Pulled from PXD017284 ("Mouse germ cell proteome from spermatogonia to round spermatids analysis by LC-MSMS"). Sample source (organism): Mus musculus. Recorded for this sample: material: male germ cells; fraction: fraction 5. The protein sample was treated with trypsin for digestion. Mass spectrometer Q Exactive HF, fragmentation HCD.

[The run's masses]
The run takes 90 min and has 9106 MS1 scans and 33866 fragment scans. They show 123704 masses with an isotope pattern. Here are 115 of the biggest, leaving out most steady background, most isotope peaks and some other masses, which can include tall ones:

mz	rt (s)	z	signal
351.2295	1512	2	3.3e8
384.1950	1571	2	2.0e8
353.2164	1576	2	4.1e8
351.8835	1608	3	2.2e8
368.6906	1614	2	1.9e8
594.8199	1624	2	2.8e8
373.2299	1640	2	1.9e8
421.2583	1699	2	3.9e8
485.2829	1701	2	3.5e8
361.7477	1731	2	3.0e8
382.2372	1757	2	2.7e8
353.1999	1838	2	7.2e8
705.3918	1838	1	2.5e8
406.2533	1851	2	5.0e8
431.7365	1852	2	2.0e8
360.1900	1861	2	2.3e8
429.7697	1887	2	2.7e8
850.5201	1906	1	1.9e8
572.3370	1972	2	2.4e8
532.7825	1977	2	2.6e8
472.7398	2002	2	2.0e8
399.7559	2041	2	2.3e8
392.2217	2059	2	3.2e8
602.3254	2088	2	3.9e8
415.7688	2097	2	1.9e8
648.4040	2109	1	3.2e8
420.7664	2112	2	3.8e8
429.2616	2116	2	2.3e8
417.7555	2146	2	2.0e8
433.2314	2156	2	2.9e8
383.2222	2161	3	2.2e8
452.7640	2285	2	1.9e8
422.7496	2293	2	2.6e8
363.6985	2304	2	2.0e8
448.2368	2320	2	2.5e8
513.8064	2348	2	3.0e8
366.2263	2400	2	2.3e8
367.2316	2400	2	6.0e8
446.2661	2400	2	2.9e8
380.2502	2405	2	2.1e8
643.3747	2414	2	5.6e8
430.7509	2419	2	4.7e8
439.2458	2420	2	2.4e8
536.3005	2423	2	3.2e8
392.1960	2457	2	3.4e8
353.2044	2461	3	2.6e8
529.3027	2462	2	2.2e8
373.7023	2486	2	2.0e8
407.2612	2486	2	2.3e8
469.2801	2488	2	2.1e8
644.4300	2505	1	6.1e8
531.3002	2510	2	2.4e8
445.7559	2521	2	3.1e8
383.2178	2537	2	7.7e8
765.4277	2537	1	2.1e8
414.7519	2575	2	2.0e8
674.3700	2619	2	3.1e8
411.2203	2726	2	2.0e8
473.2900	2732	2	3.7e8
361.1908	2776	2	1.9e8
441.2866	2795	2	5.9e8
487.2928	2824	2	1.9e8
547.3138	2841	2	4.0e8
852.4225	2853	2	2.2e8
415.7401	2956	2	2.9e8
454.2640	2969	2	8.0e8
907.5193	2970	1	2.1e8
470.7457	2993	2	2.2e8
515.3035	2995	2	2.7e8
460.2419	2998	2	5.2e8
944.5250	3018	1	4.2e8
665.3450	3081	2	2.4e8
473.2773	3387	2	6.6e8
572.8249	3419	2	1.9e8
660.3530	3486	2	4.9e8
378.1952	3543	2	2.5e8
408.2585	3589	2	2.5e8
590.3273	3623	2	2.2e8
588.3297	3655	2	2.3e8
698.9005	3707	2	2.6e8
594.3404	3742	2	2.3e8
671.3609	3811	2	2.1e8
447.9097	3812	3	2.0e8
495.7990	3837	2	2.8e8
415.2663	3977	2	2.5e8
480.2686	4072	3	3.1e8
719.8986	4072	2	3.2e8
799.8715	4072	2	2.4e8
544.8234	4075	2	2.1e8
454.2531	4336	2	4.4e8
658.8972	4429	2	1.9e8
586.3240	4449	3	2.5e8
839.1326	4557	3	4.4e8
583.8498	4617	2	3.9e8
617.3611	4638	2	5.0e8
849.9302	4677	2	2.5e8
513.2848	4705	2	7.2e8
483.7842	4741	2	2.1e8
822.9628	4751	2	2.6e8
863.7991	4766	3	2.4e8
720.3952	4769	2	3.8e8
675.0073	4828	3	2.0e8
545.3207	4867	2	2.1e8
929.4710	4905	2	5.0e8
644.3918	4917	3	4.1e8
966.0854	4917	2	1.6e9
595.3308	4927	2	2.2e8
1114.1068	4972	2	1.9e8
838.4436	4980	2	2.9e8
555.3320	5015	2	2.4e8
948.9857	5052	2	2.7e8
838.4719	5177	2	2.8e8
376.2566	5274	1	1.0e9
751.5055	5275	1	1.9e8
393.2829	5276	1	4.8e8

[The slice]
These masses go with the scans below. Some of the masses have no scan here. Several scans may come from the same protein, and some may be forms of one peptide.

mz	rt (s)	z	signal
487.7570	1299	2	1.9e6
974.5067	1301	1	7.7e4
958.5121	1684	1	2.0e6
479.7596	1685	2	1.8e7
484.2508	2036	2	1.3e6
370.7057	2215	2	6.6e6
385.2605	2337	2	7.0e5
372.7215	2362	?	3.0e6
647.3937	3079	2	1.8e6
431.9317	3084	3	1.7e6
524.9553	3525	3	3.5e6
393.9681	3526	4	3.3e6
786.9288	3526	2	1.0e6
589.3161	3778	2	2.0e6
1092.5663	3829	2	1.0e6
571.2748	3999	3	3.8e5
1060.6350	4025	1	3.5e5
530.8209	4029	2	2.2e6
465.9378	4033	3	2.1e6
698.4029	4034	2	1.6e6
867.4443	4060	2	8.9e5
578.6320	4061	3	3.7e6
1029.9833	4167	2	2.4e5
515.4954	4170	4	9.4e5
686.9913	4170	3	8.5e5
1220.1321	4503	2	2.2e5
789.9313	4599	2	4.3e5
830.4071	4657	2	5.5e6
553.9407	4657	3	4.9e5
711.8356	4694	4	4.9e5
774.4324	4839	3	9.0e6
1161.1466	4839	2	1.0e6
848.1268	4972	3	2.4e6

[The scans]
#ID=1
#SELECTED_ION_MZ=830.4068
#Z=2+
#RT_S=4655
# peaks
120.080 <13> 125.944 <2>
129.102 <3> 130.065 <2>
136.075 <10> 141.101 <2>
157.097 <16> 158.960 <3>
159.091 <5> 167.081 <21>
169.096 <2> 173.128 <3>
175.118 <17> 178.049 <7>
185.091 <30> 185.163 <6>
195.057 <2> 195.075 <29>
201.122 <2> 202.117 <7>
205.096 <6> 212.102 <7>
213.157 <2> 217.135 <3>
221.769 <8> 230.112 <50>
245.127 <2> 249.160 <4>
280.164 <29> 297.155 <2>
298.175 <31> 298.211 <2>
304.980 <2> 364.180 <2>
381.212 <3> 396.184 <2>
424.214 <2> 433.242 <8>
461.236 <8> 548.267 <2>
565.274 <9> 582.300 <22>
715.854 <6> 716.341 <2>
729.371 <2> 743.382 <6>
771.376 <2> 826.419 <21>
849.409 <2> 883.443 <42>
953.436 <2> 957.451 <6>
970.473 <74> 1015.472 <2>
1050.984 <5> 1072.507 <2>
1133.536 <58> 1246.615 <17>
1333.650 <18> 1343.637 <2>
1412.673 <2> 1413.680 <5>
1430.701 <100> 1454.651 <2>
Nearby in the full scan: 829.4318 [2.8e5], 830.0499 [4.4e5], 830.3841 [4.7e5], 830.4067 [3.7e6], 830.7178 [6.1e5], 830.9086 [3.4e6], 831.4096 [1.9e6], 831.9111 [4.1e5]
Possible identities:
* TQPSLYSGPFPFYR	0.99
Identified fragments: 120.080 = imm. F, 136.075 = imm. Y, 157.097 = int PS-28, 167.081 = int PS-18, 173.128 = int SL-28, 175.118 = y1, 185.091 = int PS, 201.122 = int SL, 202.117 = a2, 212.102 = b2-18, 217.135 = int PF-28, 230.112 = b2, 245.127 = int PF, 280.164 = int PSL-18, 298.175 = int PSL, 396.184 = b4-18, 461.236 = int PSLY, 548.267 = int PSLYS, 565.274 = y4-17, 582.300 = y4, 715.854 = y12(2+), 729.371 = y5, 771.376 = y13-17(2+), 826.419 = y6, 883.443 = y7, 970.473 = y8, 1133.536 = y9, 1246.615 = y10, 1333.650 = y11, 1413.680 = y12-17, 1430.701 = y12

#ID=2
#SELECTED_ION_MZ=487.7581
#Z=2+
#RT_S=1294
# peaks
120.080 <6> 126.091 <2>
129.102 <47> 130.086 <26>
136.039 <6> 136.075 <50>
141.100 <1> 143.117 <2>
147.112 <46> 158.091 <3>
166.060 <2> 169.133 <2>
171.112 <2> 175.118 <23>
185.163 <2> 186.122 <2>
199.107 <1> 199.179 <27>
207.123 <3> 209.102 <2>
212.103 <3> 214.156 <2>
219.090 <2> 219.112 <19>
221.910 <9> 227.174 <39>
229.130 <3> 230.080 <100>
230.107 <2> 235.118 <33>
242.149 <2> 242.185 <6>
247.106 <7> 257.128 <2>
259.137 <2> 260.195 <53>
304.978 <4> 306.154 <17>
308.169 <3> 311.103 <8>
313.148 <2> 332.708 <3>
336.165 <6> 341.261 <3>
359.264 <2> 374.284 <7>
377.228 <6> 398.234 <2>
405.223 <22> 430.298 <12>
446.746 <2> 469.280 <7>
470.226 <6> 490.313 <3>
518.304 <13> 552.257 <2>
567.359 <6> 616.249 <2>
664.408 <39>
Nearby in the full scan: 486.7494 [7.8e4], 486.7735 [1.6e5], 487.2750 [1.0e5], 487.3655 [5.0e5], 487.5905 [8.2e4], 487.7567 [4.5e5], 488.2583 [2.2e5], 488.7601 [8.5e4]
Possible identities:
* YM[Oxidation]PHAVLK	0.99
Identified fragments: 129.102 = y1-18, 130.086 = y1-17, 136.075 = imm. Y, 147.112 = y1, 242.185 = y2-18, 247.106 = b2-64, 260.195 = y2, 306.154 = int PHA, 308.169 = int HAV, 311.103 = b2, 332.708 = y6(2+), 359.264 = y3, 405.223 = int PHAV, 430.298 = y4, 518.304 = int PHAVL, 567.359 = y5, 616.249 = b5, 664.408 = y6

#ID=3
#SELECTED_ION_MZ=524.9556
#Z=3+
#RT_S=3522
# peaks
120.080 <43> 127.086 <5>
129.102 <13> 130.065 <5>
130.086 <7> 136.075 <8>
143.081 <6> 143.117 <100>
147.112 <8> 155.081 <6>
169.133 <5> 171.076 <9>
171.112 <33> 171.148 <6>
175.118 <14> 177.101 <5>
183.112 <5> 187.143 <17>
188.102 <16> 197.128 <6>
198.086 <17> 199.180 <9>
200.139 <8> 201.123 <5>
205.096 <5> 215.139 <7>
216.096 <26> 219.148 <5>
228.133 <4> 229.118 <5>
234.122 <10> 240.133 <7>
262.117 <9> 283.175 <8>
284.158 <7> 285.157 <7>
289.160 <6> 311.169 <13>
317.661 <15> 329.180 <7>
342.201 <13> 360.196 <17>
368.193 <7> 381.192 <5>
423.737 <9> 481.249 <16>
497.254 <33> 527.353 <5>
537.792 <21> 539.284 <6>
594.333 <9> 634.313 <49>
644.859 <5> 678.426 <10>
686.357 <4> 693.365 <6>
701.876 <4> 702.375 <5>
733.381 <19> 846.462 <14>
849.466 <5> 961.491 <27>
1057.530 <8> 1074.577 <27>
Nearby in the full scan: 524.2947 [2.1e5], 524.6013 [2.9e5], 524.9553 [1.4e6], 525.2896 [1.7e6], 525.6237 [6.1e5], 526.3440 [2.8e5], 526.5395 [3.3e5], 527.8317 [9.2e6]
Possible identities:
* AVNTILDLVHHANR	0.99
Identified fragments: 143.117 = a2, 171.112 = b2, 175.118 = y1, 187.143 = int TI-28, 188.102 = int NT-28, 197.128 = int TI-18, 198.086 = int NT-18, 201.123 = int LD-28, 215.139 = int TI, 216.096 = int NT, 229.118 = int LD, 285.157 = b3, 289.160 = y2, 311.169 = int NTI-18, 317.661 = y5(2+), 329.180 = int NTI, 342.201 = int ILD, 360.196 = y3, 368.193 = b4-18, 423.737 = y7(2+), 481.249 = y8(2+), 497.254 = y4, 537.792 = y9(2+), 594.333 = y10(2+), 634.313 = y5, 644.859 = y11(2+), 693.365 = y12-17(2+), 701.876 = y12(2+), 702.375 = y12(2+) iso1, 733.381 = y6, 846.462 = y7, 961.491 = y8, 1074.577 = y9

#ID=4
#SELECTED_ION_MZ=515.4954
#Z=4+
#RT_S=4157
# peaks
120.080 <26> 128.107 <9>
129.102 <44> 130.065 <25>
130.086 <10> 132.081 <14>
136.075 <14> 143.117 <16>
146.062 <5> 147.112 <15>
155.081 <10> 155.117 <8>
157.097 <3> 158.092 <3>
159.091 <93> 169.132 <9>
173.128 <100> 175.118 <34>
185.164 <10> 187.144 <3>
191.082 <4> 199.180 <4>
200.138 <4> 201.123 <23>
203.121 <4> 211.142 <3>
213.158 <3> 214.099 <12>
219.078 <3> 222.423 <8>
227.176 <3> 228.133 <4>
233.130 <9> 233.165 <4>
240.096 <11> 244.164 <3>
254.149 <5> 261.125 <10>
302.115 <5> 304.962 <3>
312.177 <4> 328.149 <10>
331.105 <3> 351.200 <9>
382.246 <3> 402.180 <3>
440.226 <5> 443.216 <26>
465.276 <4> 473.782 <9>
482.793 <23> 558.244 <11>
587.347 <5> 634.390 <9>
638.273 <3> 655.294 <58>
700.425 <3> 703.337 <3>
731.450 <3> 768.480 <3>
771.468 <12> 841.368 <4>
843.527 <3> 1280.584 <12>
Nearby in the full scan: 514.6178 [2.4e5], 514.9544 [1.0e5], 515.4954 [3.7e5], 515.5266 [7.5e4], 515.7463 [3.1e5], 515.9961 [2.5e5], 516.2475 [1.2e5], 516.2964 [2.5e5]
Possible identities:
* TVMSTMKPGVWWPDMHR	0.99
Identified fragments: 129.102 = int GV-28, 155.081 = int PG, 157.097 = int GV, 158.092 = y1-17, 159.091 = imm. W, 173.128 = a2, 175.118 = y1, 191.082 = int MS-28, 201.123 = b2, 219.078 = int MS, 254.149 = int PGV, 312.177 = y2, 328.149 = y5(2+), 382.246 = int KPGV, 440.226 = int PGVW, 443.216 = y3, 558.244 = y4, 638.273 = y5-17, 655.294 = y5, 841.368 = y6, 1280.584 = y10

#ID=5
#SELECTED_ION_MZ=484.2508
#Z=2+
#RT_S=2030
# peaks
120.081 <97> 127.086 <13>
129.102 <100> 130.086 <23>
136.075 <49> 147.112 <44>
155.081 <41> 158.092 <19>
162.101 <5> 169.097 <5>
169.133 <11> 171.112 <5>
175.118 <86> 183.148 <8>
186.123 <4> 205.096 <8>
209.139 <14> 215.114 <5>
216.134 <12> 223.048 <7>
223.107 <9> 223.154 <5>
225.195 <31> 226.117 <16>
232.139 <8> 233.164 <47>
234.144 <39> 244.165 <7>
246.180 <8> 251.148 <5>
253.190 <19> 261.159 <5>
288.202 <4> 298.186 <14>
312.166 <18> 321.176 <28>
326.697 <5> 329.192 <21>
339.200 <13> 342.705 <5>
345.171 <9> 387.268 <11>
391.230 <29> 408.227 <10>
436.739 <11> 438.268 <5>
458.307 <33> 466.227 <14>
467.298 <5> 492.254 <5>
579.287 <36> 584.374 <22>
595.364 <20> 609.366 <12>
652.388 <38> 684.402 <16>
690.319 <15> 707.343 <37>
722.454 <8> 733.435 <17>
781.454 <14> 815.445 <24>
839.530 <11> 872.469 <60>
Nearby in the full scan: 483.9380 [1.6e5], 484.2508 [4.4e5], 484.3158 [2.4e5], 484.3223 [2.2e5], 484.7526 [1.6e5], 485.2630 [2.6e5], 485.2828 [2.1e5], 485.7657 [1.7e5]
Possible identities:
* FLQSYPGR	0.99
Identified fragments: 120.081 = imm. F, 136.075 = imm. Y, 158.092 = y1-17, 175.118 = y1, 215.114 = y2-17, 232.139 = y2, 233.164 = a2, 261.159 = b2, 312.166 = y3-17, 329.192 = y3, 345.171 = y6-18(2+), 492.254 = y4, 579.287 = y5, 690.319 = y6-17, 707.343 = y6

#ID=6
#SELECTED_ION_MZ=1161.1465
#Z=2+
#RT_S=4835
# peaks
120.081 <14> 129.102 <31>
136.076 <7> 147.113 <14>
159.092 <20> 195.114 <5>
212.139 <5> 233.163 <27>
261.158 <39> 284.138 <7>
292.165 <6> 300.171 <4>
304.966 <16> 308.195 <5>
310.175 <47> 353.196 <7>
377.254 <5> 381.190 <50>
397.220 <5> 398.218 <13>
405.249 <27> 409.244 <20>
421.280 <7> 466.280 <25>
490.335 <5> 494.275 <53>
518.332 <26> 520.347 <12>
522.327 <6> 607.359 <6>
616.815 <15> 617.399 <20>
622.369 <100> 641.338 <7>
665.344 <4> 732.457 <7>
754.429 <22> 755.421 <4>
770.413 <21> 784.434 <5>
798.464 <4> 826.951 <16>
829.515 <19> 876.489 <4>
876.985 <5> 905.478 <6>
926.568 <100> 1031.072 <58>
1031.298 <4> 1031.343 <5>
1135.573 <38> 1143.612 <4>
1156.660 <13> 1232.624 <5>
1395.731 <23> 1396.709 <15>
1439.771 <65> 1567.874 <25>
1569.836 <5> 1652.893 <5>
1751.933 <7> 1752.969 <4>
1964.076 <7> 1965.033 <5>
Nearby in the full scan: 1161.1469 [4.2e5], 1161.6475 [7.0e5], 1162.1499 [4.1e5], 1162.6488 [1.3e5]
Possible identities:
* LFPPWIKPADTEPPPLLVYK	0.99
Identified fragments: 120.081 = imm. F, 129.102 = y1-18, 136.076 = imm. Y, 147.113 = y1, 159.092 = imm. W, 195.114 = int PP, 233.163 = a2, 261.158 = b2, 284.138 = int PW, 292.165 = y2-18, 300.171 = int WI, 308.195 = int PPL, 310.175 = y2, 381.190 = int PPW, 397.220 = int PWI, 405.249 = int PPPL, 409.244 = y3, 421.280 = int PPLL, 494.275 = int PPWI, 518.332 = int PPPLL, 520.347 = int PPLLV, 522.327 = y4, 617.399 = int PPPLLV, 622.369 = int PPWIK, 641.338 = b5, 732.457 = y6, 754.429 = b6, 784.434 = y14(2+), 829.515 = y7, 926.568 = y8, 1031.072 = y18(2+), 1156.660 = y10, 1395.731 = b12, 1439.771 = y13, 1567.874 = y14, 1964.076 = y17

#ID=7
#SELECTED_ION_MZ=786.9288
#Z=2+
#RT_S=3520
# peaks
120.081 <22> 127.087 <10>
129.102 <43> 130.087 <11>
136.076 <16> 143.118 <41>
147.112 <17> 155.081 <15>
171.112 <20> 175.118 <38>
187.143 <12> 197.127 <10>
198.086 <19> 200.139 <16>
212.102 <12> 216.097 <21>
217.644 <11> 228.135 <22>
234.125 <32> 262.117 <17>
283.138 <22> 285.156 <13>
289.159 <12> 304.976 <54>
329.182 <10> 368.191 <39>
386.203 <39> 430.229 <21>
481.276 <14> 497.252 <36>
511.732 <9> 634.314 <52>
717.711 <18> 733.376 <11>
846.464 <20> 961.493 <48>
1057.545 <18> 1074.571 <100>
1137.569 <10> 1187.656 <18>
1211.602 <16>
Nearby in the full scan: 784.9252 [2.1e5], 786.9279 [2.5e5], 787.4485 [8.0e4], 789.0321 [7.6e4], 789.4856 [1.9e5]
The same neutral mass as scan 3, in a different charge state and at about the same time. The peaks in common include that scan's y1, y2, y4, y5, y6, y7, y8 and y9.
Possible identities:
* AVNTILDLVHHANR	0.99
Identified fragments: 143.118 = a2, 171.112 = b2, 175.118 = y1, 198.086 = int NT-18, 216.097 = int NT, 285.156 = b3, 289.159 = y2, 329.182 = int NTI, 368.191 = b4-18, 386.203 = b4, 481.276 = b5-18, 497.252 = y4, 634.314 = y5, 733.376 = y6, 846.464 = y7, 961.493 = y8, 1057.545 = y9-17, 1074.571 = y9, 1187.656 = y10

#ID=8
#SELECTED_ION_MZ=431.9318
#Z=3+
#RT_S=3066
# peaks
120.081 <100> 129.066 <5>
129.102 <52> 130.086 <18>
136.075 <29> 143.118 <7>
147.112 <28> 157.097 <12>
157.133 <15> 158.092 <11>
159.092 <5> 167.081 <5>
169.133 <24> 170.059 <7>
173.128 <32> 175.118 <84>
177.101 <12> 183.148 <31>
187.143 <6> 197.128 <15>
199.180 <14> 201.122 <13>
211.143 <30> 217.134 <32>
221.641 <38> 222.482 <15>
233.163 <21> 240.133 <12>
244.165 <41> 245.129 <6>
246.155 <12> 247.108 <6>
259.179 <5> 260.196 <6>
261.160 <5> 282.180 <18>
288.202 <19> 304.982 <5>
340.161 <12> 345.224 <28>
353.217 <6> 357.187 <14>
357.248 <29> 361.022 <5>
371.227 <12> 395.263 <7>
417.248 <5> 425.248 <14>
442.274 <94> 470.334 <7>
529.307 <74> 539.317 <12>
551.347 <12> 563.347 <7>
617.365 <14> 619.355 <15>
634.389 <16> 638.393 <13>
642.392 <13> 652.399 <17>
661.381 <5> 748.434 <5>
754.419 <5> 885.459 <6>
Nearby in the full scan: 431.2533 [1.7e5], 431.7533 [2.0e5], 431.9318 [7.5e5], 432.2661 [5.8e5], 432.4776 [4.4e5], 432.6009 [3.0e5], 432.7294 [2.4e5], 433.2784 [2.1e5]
Possible identities:
* EKLPLAISPVAR	0.99
Identified fragments: 158.092 = y1-17, 175.118 = y1, 221.641 = y4(2+), 240.133 = b2-18, 246.155 = y2, 282.180 = b5-18(2+), 345.224 = y3, 353.217 = b3-18, 371.227 = b3, 395.263 = int LPLA, 425.248 = y4-17, 442.274 = y4, 529.307 = y5, 563.347 = b5-18, 634.389 = b6-18, 642.392 = y6, 652.399 = b6

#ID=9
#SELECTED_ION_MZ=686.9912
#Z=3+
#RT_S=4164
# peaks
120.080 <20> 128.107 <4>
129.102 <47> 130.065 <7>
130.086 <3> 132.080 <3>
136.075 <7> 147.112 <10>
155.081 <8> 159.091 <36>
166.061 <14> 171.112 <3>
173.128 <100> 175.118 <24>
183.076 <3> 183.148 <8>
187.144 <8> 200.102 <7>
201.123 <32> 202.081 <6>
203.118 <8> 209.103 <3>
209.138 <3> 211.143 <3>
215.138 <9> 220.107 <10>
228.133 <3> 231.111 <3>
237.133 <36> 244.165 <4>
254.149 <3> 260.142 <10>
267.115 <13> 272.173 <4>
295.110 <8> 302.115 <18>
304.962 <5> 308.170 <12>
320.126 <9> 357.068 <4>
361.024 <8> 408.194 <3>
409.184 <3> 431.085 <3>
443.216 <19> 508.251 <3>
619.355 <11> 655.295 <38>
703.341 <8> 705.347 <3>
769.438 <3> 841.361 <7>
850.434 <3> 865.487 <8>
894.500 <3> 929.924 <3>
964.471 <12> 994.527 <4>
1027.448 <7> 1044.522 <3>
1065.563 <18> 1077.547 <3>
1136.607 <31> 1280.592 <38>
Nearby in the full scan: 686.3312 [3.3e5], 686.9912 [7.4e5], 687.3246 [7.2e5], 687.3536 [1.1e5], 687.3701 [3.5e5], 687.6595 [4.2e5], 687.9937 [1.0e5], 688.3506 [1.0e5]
The same neutral mass as scan 4, in a different charge state and at about the same time. The peaks in common include that scan's b2, y1, y3, y5 and y10.
Possible identities:
* TVMSTMKPGVWWPDMHR	0.90
Identified fragments: 155.081 = int PG, 159.091 = imm. W, 173.128 = a2, 175.118 = y1, 201.123 = b2, 254.149 = int PGV, 260.142 = int MK, 302.115 = int MST-18, 320.126 = int MST, 443.216 = y3, 508.251 = b10-17(2+), 655.295 = y5, 929.924 = y15(2+), 1027.448 = y7, 1280.592 = y10

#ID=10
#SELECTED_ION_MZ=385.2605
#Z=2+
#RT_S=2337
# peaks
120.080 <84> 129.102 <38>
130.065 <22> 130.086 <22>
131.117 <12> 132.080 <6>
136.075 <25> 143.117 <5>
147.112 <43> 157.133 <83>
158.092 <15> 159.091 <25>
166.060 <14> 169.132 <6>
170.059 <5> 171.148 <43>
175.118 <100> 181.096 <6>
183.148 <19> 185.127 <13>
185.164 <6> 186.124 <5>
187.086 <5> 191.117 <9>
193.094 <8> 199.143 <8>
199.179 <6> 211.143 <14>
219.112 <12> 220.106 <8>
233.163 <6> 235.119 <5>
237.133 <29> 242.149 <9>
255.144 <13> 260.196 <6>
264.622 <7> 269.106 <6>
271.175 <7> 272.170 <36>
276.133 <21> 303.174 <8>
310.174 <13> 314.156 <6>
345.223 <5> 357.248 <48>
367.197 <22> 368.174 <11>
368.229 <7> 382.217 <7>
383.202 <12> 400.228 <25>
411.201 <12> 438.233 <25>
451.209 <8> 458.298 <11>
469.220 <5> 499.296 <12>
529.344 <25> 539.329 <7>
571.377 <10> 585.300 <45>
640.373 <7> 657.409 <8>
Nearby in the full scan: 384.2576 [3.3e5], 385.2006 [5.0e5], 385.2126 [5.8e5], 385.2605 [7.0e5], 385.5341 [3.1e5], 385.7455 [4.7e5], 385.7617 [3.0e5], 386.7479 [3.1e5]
Possible identities:
* VVLTPLK	0.99
Identified fragments: 129.102 = y1-18, 130.086 = y1-17, 147.112 = y1, 171.148 = a2, 199.143 = b2, 260.196 = y2, 357.248 = y3, 458.298 = y4, 571.377 = y5
Likely co-fragmented peptide: VHMTWVQPR, 3+, precursor 385.20. Ions: 175.118 = y1, 237.133 = b2, 272.170 = y2, 368.174 = b3, 400.228 = y3, 469.220 = b4, 499.296 = y4

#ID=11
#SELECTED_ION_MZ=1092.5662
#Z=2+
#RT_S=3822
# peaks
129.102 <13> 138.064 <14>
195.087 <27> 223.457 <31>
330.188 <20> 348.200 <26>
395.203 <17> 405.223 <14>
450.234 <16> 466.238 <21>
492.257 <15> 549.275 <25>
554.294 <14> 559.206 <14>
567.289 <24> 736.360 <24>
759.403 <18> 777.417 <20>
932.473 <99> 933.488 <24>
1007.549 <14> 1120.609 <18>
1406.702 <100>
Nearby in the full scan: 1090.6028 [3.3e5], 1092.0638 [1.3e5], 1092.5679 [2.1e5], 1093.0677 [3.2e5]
Possible identities:
* LPHGTVATPVFMPVGTQATMK picked at isotope +1	0.90
Identified fragments: 129.102 = y1-18, 195.087 = int HG, 330.188 = b3-18, 348.200 = b3, 395.203 = int HGTV, 405.223 = b4, 450.234 = y4, 736.360 = y7, 759.403 = b8-18, 777.417 = b8, 932.473 = y9, 1120.609 = b11, 1406.702 = y13

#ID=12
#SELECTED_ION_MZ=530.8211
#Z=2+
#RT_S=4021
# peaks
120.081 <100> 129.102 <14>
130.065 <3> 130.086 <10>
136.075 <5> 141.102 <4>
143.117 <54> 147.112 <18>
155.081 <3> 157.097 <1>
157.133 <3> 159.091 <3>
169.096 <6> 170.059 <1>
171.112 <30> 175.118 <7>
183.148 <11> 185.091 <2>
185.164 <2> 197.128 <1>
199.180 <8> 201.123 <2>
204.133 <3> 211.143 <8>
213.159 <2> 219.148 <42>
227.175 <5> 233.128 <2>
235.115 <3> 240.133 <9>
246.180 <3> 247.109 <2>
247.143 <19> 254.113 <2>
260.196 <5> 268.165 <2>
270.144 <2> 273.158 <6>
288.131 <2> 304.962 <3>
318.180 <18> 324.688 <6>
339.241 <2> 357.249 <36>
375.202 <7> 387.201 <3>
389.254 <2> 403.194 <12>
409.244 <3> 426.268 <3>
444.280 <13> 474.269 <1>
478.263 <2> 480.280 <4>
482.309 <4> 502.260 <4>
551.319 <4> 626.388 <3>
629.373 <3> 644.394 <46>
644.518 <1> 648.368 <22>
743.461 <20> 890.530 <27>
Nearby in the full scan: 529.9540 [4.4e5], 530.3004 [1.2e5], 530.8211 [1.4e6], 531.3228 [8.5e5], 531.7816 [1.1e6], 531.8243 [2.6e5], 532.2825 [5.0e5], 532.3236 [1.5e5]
Possible identities:
* AVFVLSSPLK	0.99
Identified fragments: 120.081 = imm. F, 129.102 = y1-18, 130.086 = y1-17, 143.117 = a2, 147.112 = y1, 157.097 = int SP-28, 171.112 = b2, 183.148 = int PL-28, 185.091 = int SP, 185.164 = int VL-28, 201.123 = int LS, 211.143 = int PL, 213.159 = int VL, 219.148 = int VF-28, 247.143 = int VF, 260.196 = y2, 318.180 = b3, 339.241 = y3-18, 357.249 = y3, 426.268 = y4-18, 444.280 = y4, 626.388 = y6-18, 644.394 = y6, 743.461 = y7, 890.530 = y8

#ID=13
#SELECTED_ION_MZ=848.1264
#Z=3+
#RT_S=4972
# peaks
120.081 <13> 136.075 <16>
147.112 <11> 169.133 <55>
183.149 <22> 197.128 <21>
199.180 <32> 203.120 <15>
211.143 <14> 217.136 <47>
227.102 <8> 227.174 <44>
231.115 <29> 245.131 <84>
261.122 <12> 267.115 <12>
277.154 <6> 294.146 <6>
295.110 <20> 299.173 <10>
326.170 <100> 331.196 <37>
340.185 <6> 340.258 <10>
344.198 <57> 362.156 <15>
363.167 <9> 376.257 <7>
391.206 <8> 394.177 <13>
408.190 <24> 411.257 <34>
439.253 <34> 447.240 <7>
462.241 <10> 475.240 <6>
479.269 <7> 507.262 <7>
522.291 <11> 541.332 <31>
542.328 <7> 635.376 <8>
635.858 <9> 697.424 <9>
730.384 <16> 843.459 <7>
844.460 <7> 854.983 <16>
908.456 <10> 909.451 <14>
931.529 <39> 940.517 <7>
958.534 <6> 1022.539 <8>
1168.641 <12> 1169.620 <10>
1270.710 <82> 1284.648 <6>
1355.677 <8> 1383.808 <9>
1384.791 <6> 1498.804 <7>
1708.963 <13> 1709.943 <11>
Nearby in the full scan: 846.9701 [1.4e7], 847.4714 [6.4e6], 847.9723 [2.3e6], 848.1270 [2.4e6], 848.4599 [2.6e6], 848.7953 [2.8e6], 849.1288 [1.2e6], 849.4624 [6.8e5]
Possible identities:
* IMVMYPVPLDIPEIPHGVPLPSK	0.99
Identified fragments: 136.075 = imm. Y, 147.112 = y1, 217.136 = a2, 245.131 = b2, 326.170 = int PLD, 331.196 = y3, 340.185 = int IPE, 344.198 = b3, 362.156 = int MVM, 391.206 = int PHGV, 394.177 = int VMY, 439.253 = int PLDI, 475.240 = b4, 522.291 = int PVPLD, 541.332 = y5, 635.376 = int PVPLDI, 635.858 = y12(2+), 697.424 = y7, 854.983 = y16(2+), 931.529 = y9, 1270.710 = y12, 1708.963 = y16

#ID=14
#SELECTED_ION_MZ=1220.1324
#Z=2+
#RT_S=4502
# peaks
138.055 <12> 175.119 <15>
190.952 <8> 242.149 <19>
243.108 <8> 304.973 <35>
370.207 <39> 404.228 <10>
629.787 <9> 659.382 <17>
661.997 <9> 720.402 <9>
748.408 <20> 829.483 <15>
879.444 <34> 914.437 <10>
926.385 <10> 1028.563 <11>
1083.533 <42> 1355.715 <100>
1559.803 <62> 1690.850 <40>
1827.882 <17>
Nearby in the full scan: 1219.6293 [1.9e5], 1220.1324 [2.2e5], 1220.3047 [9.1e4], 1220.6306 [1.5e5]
Possible identities:
* LQQLQHMGFPTEQAAVALAATGR picked at isotope +1	0.90
Identified fragments: 175.119 = y1, 242.149 = b2, 370.207 = b3, 404.228 = y4, 659.382 = y7, 748.408 = b6, 829.483 = y9, 879.444 = b7, 1028.563 = y11, 1083.533 = b9, 1355.715 = y14, 1559.803 = y16, 1690.850 = y17, 1827.882 = y18

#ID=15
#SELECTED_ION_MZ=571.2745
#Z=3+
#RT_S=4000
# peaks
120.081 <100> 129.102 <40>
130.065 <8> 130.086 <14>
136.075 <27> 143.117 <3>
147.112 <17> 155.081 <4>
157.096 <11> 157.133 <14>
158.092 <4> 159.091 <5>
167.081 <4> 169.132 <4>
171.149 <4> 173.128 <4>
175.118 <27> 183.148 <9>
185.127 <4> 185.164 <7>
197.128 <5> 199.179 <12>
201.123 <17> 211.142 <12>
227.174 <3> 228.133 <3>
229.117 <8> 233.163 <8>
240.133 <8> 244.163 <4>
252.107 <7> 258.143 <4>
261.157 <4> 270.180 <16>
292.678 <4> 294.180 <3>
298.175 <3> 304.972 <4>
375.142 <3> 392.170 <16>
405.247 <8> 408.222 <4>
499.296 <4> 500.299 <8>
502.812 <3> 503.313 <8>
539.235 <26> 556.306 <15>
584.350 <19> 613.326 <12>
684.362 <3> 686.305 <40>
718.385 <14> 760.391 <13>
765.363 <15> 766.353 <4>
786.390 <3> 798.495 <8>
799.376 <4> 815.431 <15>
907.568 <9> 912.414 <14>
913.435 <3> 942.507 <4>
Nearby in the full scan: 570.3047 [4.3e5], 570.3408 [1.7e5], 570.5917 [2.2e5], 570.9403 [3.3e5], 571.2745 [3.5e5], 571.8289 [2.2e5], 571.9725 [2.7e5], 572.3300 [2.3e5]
Possible identities:
* VAHGQTGNFLFFGC[Carbamidomethyl]R picked at isotope +1	0.90
Identified fragments: 120.081 = imm. F, 143.117 = a2, 158.092 = y1-17, 175.118 = y1, 375.142 = y3-17, 392.170 = y3, 539.235 = y4, 686.305 = y5, 765.363 = b8, 799.376 = y6, 912.414 = b9

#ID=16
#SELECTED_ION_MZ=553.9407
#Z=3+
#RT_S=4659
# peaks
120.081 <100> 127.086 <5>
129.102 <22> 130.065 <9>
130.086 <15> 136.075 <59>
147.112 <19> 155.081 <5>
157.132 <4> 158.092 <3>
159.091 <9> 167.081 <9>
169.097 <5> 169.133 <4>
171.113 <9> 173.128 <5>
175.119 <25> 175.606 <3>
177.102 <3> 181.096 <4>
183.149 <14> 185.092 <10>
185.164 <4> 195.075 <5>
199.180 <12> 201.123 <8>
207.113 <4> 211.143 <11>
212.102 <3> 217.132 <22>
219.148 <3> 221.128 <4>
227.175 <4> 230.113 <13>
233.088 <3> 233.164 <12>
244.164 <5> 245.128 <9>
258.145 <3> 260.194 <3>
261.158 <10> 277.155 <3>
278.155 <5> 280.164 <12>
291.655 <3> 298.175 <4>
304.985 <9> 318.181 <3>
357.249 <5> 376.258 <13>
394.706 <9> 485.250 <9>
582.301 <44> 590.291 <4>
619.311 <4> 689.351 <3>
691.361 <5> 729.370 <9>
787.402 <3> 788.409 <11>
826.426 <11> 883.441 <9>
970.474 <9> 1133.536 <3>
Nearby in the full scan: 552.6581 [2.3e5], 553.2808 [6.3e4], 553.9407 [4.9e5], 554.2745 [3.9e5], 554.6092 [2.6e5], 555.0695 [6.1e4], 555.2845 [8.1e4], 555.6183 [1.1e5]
Same neutral mass as scan 1, at another charge and at about the same time. Shared peaks include that scan's b2, y1, y4, y5, y6, y7, y8 and y9.
Possible identities:
* TQPSLYSGPFPFYR	0.99
Identified fragments: 120.081 = imm. F, 127.086 = int GP-28, 136.075 = imm. Y, 155.081 = int GP, 158.092 = y1-17, 167.081 = int PS-18, 173.128 = int SL-28, 175.119 = y1, 185.092 = int PS, 201.123 = int SL, 212.102 = b2-18, 217.132 = int PF-28, 230.113 = b2, 245.128 = int PF, 277.155 = int LY, 280.164 = int PSL-18, 291.655 = y4(2+), 298.175 = int PSL, 485.250 = y3, 582.301 = y4, 729.370 = y5, 826.426 = y6, 883.441 = y7, 970.474 = y8, 1133.536 = y9

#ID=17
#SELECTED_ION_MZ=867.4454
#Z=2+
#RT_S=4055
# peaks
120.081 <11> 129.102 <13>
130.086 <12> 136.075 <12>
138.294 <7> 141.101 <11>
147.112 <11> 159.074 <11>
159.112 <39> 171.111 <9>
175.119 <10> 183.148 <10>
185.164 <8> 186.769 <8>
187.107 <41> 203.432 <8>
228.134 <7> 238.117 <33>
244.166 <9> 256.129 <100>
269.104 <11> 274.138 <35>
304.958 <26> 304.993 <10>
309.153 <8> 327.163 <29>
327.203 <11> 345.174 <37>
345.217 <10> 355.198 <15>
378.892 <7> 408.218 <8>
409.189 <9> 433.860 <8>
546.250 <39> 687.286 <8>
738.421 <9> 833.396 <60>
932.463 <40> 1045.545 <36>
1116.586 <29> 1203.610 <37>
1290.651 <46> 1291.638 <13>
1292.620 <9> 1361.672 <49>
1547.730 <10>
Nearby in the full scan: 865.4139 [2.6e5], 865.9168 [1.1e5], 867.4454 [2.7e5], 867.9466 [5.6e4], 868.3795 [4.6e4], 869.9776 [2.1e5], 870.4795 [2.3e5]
Possible identities:
* VSSVASSALVSSLHMMK	0.99
Identified fragments: 129.102 = y1-18, 130.086 = y1-17, 147.112 = y1, 159.074 = int AS, 159.112 = a2, 171.111 = int VA, 187.107 = b2, 256.129 = b3-18, 269.104 = int HM, 274.138 = b3, 345.174 = int SSVA, 355.198 = b4-18, 409.189 = y3, 546.250 = y4, 833.396 = y7, 932.463 = y8, 1045.545 = y9, 1116.586 = y10, 1203.610 = y11, 1290.651 = y12, 1361.672 = y13

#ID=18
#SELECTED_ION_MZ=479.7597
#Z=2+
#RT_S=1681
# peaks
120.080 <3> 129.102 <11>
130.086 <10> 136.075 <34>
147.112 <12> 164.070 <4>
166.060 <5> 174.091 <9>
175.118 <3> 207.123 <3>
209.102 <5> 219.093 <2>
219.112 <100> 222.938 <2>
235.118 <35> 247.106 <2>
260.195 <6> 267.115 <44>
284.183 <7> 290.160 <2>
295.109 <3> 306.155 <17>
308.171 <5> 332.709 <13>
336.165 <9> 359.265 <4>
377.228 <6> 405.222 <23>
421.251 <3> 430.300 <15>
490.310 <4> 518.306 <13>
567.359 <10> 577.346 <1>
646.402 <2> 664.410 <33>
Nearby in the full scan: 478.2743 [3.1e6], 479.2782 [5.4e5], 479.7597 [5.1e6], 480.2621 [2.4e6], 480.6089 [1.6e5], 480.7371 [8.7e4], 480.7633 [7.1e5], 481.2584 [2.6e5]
Against scan 2, the neutral mass is about 16.00 Da lighter. The peaks in common include scan 2's y1, y2, y3, y4, y5, y6 and y6(2+). Moved by the same mass: scan 2's b2 to 295.109.
Possible identities:
* YMPHAVLK	0.99
Identified fragments: 129.102 = y1-18, 130.086 = y1-17, 136.075 = imm. Y, 147.112 = y1, 207.123 = int PH-28, 209.102 = int HA, 235.118 = int PH, 260.195 = y2, 267.115 = a2, 284.183 = y5(2+), 295.109 = b2, 306.155 = int PHA, 308.171 = int HAV, 332.709 = y6(2+), 359.265 = y3, 405.222 = int PHAV, 421.251 = int HAVL, 430.300 = y4, 518.306 = int PHAVL, 567.359 = y5, 664.410 = y6

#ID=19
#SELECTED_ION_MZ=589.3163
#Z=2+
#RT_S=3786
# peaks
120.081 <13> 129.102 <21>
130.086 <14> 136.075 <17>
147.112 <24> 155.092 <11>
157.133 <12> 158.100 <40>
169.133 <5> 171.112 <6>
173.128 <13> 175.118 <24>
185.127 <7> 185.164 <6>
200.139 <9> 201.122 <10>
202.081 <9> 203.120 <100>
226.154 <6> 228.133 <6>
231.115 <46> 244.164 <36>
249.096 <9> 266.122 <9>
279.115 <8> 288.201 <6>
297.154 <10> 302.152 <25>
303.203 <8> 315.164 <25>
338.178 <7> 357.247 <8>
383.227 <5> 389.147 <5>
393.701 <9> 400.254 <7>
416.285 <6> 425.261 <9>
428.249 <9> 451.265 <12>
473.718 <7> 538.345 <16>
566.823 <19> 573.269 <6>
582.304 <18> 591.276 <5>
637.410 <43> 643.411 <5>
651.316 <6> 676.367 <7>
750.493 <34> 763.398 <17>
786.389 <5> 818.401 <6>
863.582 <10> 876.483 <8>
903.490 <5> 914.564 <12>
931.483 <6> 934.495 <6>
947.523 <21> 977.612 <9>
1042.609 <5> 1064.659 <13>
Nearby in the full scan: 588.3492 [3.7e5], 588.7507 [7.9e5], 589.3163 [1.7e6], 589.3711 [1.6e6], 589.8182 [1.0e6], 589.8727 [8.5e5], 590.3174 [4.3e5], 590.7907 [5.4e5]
Possible identities:
* MVALSTSMLPK	0.99
Identified fragments: 129.102 = y1-18, 130.086 = y1-17, 147.112 = y1, 203.120 = a2, 226.154 = y2-18, 231.115 = b2, 244.164 = y2, 302.152 = b3, 357.247 = y3, 676.367 = y6, 763.398 = y7, 876.483 = y8, 947.523 = y9
Likely co-fragmented peptide: ISNLIVLHLR, 2+, precursor 589.37. Ions: 175.118 = y1, 201.122 = b2, 288.201 = y2, 315.164 = b3, 425.261 = y3, 428.249 = b4, 538.345 = y4, 637.410 = y5, 750.493 = y6, 863.582 = y7, 1064.659 = y9

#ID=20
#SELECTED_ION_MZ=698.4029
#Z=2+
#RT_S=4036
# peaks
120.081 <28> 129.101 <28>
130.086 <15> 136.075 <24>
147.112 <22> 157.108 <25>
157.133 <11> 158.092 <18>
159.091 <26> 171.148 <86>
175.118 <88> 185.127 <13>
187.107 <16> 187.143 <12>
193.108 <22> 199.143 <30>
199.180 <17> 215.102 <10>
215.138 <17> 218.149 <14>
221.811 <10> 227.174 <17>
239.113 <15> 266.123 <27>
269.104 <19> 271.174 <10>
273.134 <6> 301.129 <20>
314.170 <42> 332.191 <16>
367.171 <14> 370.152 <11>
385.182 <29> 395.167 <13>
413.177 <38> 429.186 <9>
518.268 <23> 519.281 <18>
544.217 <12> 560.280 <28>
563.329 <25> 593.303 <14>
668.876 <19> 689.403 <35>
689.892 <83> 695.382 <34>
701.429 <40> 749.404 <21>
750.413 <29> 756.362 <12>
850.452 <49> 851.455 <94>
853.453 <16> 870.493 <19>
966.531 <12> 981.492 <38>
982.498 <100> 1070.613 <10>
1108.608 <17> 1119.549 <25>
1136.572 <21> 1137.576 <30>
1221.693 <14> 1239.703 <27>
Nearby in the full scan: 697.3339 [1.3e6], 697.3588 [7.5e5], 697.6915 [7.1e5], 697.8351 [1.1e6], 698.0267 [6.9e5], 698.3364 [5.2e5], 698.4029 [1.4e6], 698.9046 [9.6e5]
Possible identities:
* RPVNLDSALAALR	0.99
Identified fragments: 157.108 = y1-18, 158.092 = y1-17, 175.118 = y1, 271.174 = y2-17, 563.329 = b5-17, 689.403 = precursor-18(2+), 689.892 = precursor-17(2+), 695.382 = b6, 701.429 = y7, 853.453 = b8, 966.531 = b9, 1108.608 = b11, 1221.693 = b12, 1239.703 = y12
Likely co-fragmented peptide: VVDVIGAHYPGTYTVWNAK, 3+, precursor 697.36. Ions: 147.112 = y1, 199.143 = b2, 218.149 = y2, 314.170 = b3, 332.191 = y3, 518.268 = y4, 982.498 = y8, 1136.572 = y10

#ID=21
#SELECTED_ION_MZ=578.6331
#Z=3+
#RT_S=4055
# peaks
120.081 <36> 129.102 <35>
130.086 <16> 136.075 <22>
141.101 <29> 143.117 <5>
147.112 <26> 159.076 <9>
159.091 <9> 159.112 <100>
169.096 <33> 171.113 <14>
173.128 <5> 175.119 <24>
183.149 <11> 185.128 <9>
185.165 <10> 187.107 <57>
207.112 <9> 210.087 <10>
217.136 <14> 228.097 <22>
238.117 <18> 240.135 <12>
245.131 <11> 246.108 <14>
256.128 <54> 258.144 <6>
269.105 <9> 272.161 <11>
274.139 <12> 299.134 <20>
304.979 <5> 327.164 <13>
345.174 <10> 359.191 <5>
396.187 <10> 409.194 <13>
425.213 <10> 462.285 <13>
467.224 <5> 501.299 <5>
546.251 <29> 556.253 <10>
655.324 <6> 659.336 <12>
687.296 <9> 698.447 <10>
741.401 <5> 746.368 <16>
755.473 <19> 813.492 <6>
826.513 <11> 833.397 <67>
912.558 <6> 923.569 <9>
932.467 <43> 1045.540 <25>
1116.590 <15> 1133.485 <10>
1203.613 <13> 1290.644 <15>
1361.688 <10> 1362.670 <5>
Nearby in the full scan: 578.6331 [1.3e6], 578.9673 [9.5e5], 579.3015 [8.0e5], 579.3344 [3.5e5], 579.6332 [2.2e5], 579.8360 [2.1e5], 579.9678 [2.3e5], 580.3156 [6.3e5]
The same neutral mass as scan 17, at another charge and at about the same time. Recurring here: that scan's y4, y7, y8, y9, y10, y11, y12 and y13.
Possible identities:
* VSSVASSALVSSLHMMK	0.99
Identified fragments: 129.102 = y1-18, 130.086 = y1-17, 143.117 = int VA-28, 147.112 = y1, 159.076 = int AS, 159.112 = a2, 169.096 = b2-18, 171.113 = int VA, 185.128 = int AL, 187.107 = b2, 228.097 = int ASS-18, 240.135 = int SVA-18, 246.108 = int ASS, 256.128 = b3-18, 258.144 = int SVA, 269.105 = int HM, 272.161 = int SAL, 274.139 = b3, 345.174 = int SSVA, 359.191 = int SSAL, 409.194 = y3, 425.213 = int SSLH, 546.251 = y4, 659.336 = y5, 746.368 = y6, 833.397 = y7, 932.467 = y8, 1045.540 = y9, 1116.590 = y10, 1203.613 = y11, 1290.644 = y12, 1361.688 = y13

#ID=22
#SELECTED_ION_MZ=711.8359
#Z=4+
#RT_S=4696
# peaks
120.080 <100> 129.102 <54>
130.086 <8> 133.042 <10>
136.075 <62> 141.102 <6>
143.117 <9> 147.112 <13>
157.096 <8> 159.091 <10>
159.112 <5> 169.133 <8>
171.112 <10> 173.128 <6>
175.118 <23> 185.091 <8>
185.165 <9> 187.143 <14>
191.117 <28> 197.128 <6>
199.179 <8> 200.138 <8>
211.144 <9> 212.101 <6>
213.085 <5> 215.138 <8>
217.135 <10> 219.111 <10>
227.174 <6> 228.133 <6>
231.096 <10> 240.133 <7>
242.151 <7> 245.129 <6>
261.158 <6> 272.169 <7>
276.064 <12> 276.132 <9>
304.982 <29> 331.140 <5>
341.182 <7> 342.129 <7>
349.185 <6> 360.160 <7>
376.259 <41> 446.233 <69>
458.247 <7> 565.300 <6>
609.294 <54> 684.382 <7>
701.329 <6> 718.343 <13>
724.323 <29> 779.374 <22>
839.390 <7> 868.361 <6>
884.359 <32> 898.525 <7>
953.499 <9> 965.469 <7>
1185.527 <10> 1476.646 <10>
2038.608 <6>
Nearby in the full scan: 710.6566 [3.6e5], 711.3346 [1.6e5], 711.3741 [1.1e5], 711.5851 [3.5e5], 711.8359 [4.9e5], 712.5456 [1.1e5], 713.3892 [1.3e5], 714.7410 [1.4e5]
Possible identities:
* AFTELFQVAC[Carbamidomethyl]AKPPPMGLC[Carbamidomethyl]DYPSSR picked at isotope +2	0.90
Identified fragments: 120.080 = imm. F, 133.042 = imm. C(cam), 136.075 = imm. Y, 143.117 = int VA-28, 157.096 = int PS-28, 171.112 = int VA, 175.118 = y1, 185.091 = int PS, 191.117 = a2, 200.138 = int AK, 213.085 = int TE-18, 219.111 = b2, 228.133 = int QV, 231.096 = int TE, 261.158 = int LF, 276.064 = int C[Carbamidomethyl]D, 276.132 = int FQ, 331.140 = int VAC[Carbamidomethyl], 349.185 = y3, 446.233 = y4, 609.294 = y5, 724.323 = y6, 884.359 = y7, 1476.646 = y13

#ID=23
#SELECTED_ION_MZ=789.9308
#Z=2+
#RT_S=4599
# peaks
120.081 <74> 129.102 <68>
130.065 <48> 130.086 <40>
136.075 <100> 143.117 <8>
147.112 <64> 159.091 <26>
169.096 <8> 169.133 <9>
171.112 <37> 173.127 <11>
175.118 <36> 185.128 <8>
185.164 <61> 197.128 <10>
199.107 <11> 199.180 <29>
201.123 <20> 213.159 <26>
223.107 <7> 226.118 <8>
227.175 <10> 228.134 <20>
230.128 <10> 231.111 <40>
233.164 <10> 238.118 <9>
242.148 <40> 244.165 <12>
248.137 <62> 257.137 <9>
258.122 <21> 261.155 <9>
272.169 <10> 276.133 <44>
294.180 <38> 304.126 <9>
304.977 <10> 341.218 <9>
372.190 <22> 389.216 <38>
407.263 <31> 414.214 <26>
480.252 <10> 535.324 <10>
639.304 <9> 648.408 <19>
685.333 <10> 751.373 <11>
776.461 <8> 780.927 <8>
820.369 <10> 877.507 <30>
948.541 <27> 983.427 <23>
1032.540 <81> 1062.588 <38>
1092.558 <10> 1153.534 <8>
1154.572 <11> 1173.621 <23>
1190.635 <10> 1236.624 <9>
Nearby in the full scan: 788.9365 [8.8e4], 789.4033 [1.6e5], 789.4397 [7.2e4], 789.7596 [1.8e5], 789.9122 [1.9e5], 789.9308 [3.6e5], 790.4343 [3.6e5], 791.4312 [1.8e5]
Possible identities:
* QFLQNATQLQLFK	0.99
Identified fragments: 120.081 = imm. F, 129.102 = y1-18, 130.086 = y1-17, 147.112 = y1, 248.137 = a2, 258.122 = b2-18, 276.133 = b2, 294.180 = y2, 372.190 = b3-17, 389.216 = b3, 407.263 = y3, 535.324 = y4, 648.408 = y5, 685.333 = b6-17, 776.461 = y6, 780.927 = precursor-18(2+), 877.507 = y7, 948.541 = y8, 1062.588 = y9, 1173.621 = y10-17, 1190.635 = y10

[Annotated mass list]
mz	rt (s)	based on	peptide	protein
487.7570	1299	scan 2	YM[Oxidation]PHAVLK	Prpf8
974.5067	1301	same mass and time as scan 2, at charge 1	YM[Oxidation]PHAVLK	Prpf8
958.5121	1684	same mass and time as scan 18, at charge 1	YMPHAVLK	Prpf8
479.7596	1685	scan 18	YMPHAVLK	Prpf8
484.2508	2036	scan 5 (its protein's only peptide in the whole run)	FLQSYPGR	Cux1 (rests on one peptide)
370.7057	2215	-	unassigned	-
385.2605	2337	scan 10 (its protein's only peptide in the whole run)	VVLTPLK	Asxl1 (or a close relative) (rests on one peptide)
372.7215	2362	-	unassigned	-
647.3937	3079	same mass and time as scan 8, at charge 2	EKLPLAISPVAR	Ttll12
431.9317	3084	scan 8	EKLPLAISPVAR	Ttll12
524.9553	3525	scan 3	AVNTILDLVHHANR	Cars2
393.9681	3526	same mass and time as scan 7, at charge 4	AVNTILDLVHHANR	Cars2
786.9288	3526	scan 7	AVNTILDLVHHANR	Cars2
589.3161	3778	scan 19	MVALSTSMLPK	Qtrt1
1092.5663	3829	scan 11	LPHGTVATPVFMPVGTQATMK picked at isotope +1	Qtrt1
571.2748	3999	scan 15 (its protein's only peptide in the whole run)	VAHGQTGNFLFFGC[Carbamidomethyl]R picked at isotope +1	Ndor1 (rests on one peptide)
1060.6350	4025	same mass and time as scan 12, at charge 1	AVFVLSSPLK	Scfd2
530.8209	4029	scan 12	AVFVLSSPLK	Scfd2
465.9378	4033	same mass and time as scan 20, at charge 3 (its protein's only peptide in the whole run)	RPVNLDSALAALR	Fam89b (rests on one peptide)
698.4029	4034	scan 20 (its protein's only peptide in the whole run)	RPVNLDSALAALR	Fam89b (rests on one peptide)
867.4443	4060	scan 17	VSSVASSALVSSLHMMK	Copg2
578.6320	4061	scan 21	VSSVASSALVSSLHMMK	Copg2
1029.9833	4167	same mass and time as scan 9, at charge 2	TVMSTMKPGVWWPDMHR	Pepd
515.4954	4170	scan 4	TVMSTMKPGVWWPDMHR	Pepd
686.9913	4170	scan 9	TVMSTMKPGVWWPDMHR	Pepd
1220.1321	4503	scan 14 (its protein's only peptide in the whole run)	LQQLQHMGFPTEQAAVALAATGR picked at isotope +1	Rhbdd3 (rests on one peptide)
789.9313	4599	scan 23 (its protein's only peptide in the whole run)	QFLQNATQLQLFK	Dennd1a (rests on one peptide)
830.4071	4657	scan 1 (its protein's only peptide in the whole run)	TQPSLYSGPFPFYR	Dxo (rests on one peptide)
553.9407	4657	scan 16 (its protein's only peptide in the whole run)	TQPSLYSGPFPFYR	Dxo (rests on one peptide)
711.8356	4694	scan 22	AFTELFQVAC[Carbamidomethyl]AKPPPMGLC[Carbamidomethyl]DYPSSR picked at isotope +2	Ttll12
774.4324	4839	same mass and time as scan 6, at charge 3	LFPPWIKPADTEPPPLLVYK	Prpf8
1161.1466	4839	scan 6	LFPPWIKPADTEPPPLLVYK	Prpf8
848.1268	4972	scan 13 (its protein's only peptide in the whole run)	IMVMYPVPLDIPEIPHGVPLPSK	Ndor1 (rests on one peptide)

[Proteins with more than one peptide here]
- Scans 2, 6 and 18: 2 peptides of Pre-mRNA-processing-splicing factor 8 (Prpf8, Q99PV0). These scans cover residues 94-101 and 935-954 of its 2335 residues.
- Scans 8 and 22: 2 peptides of Tubulin--tyrosine ligase-like protein 12 (Ttll12, Q3UDE2). These scans cover residues 283-294 and 549-573 of its 639 residues.
- Scans 11 and 19: 2 peptides of Queuine tRNA-ribosyltransferase catalytic subunit 1 (Qtrt1, Q9JMA2). These scans cover residues 35-55 and 242-252 of its 403 residues.
- Scans 13 and 15: 2 peptides of NADPH-dependent diflavin oxidoreductase 1 (Ndor1, A2AI05). These scans cover residues 153-175 and 474-488 of its 598 residues.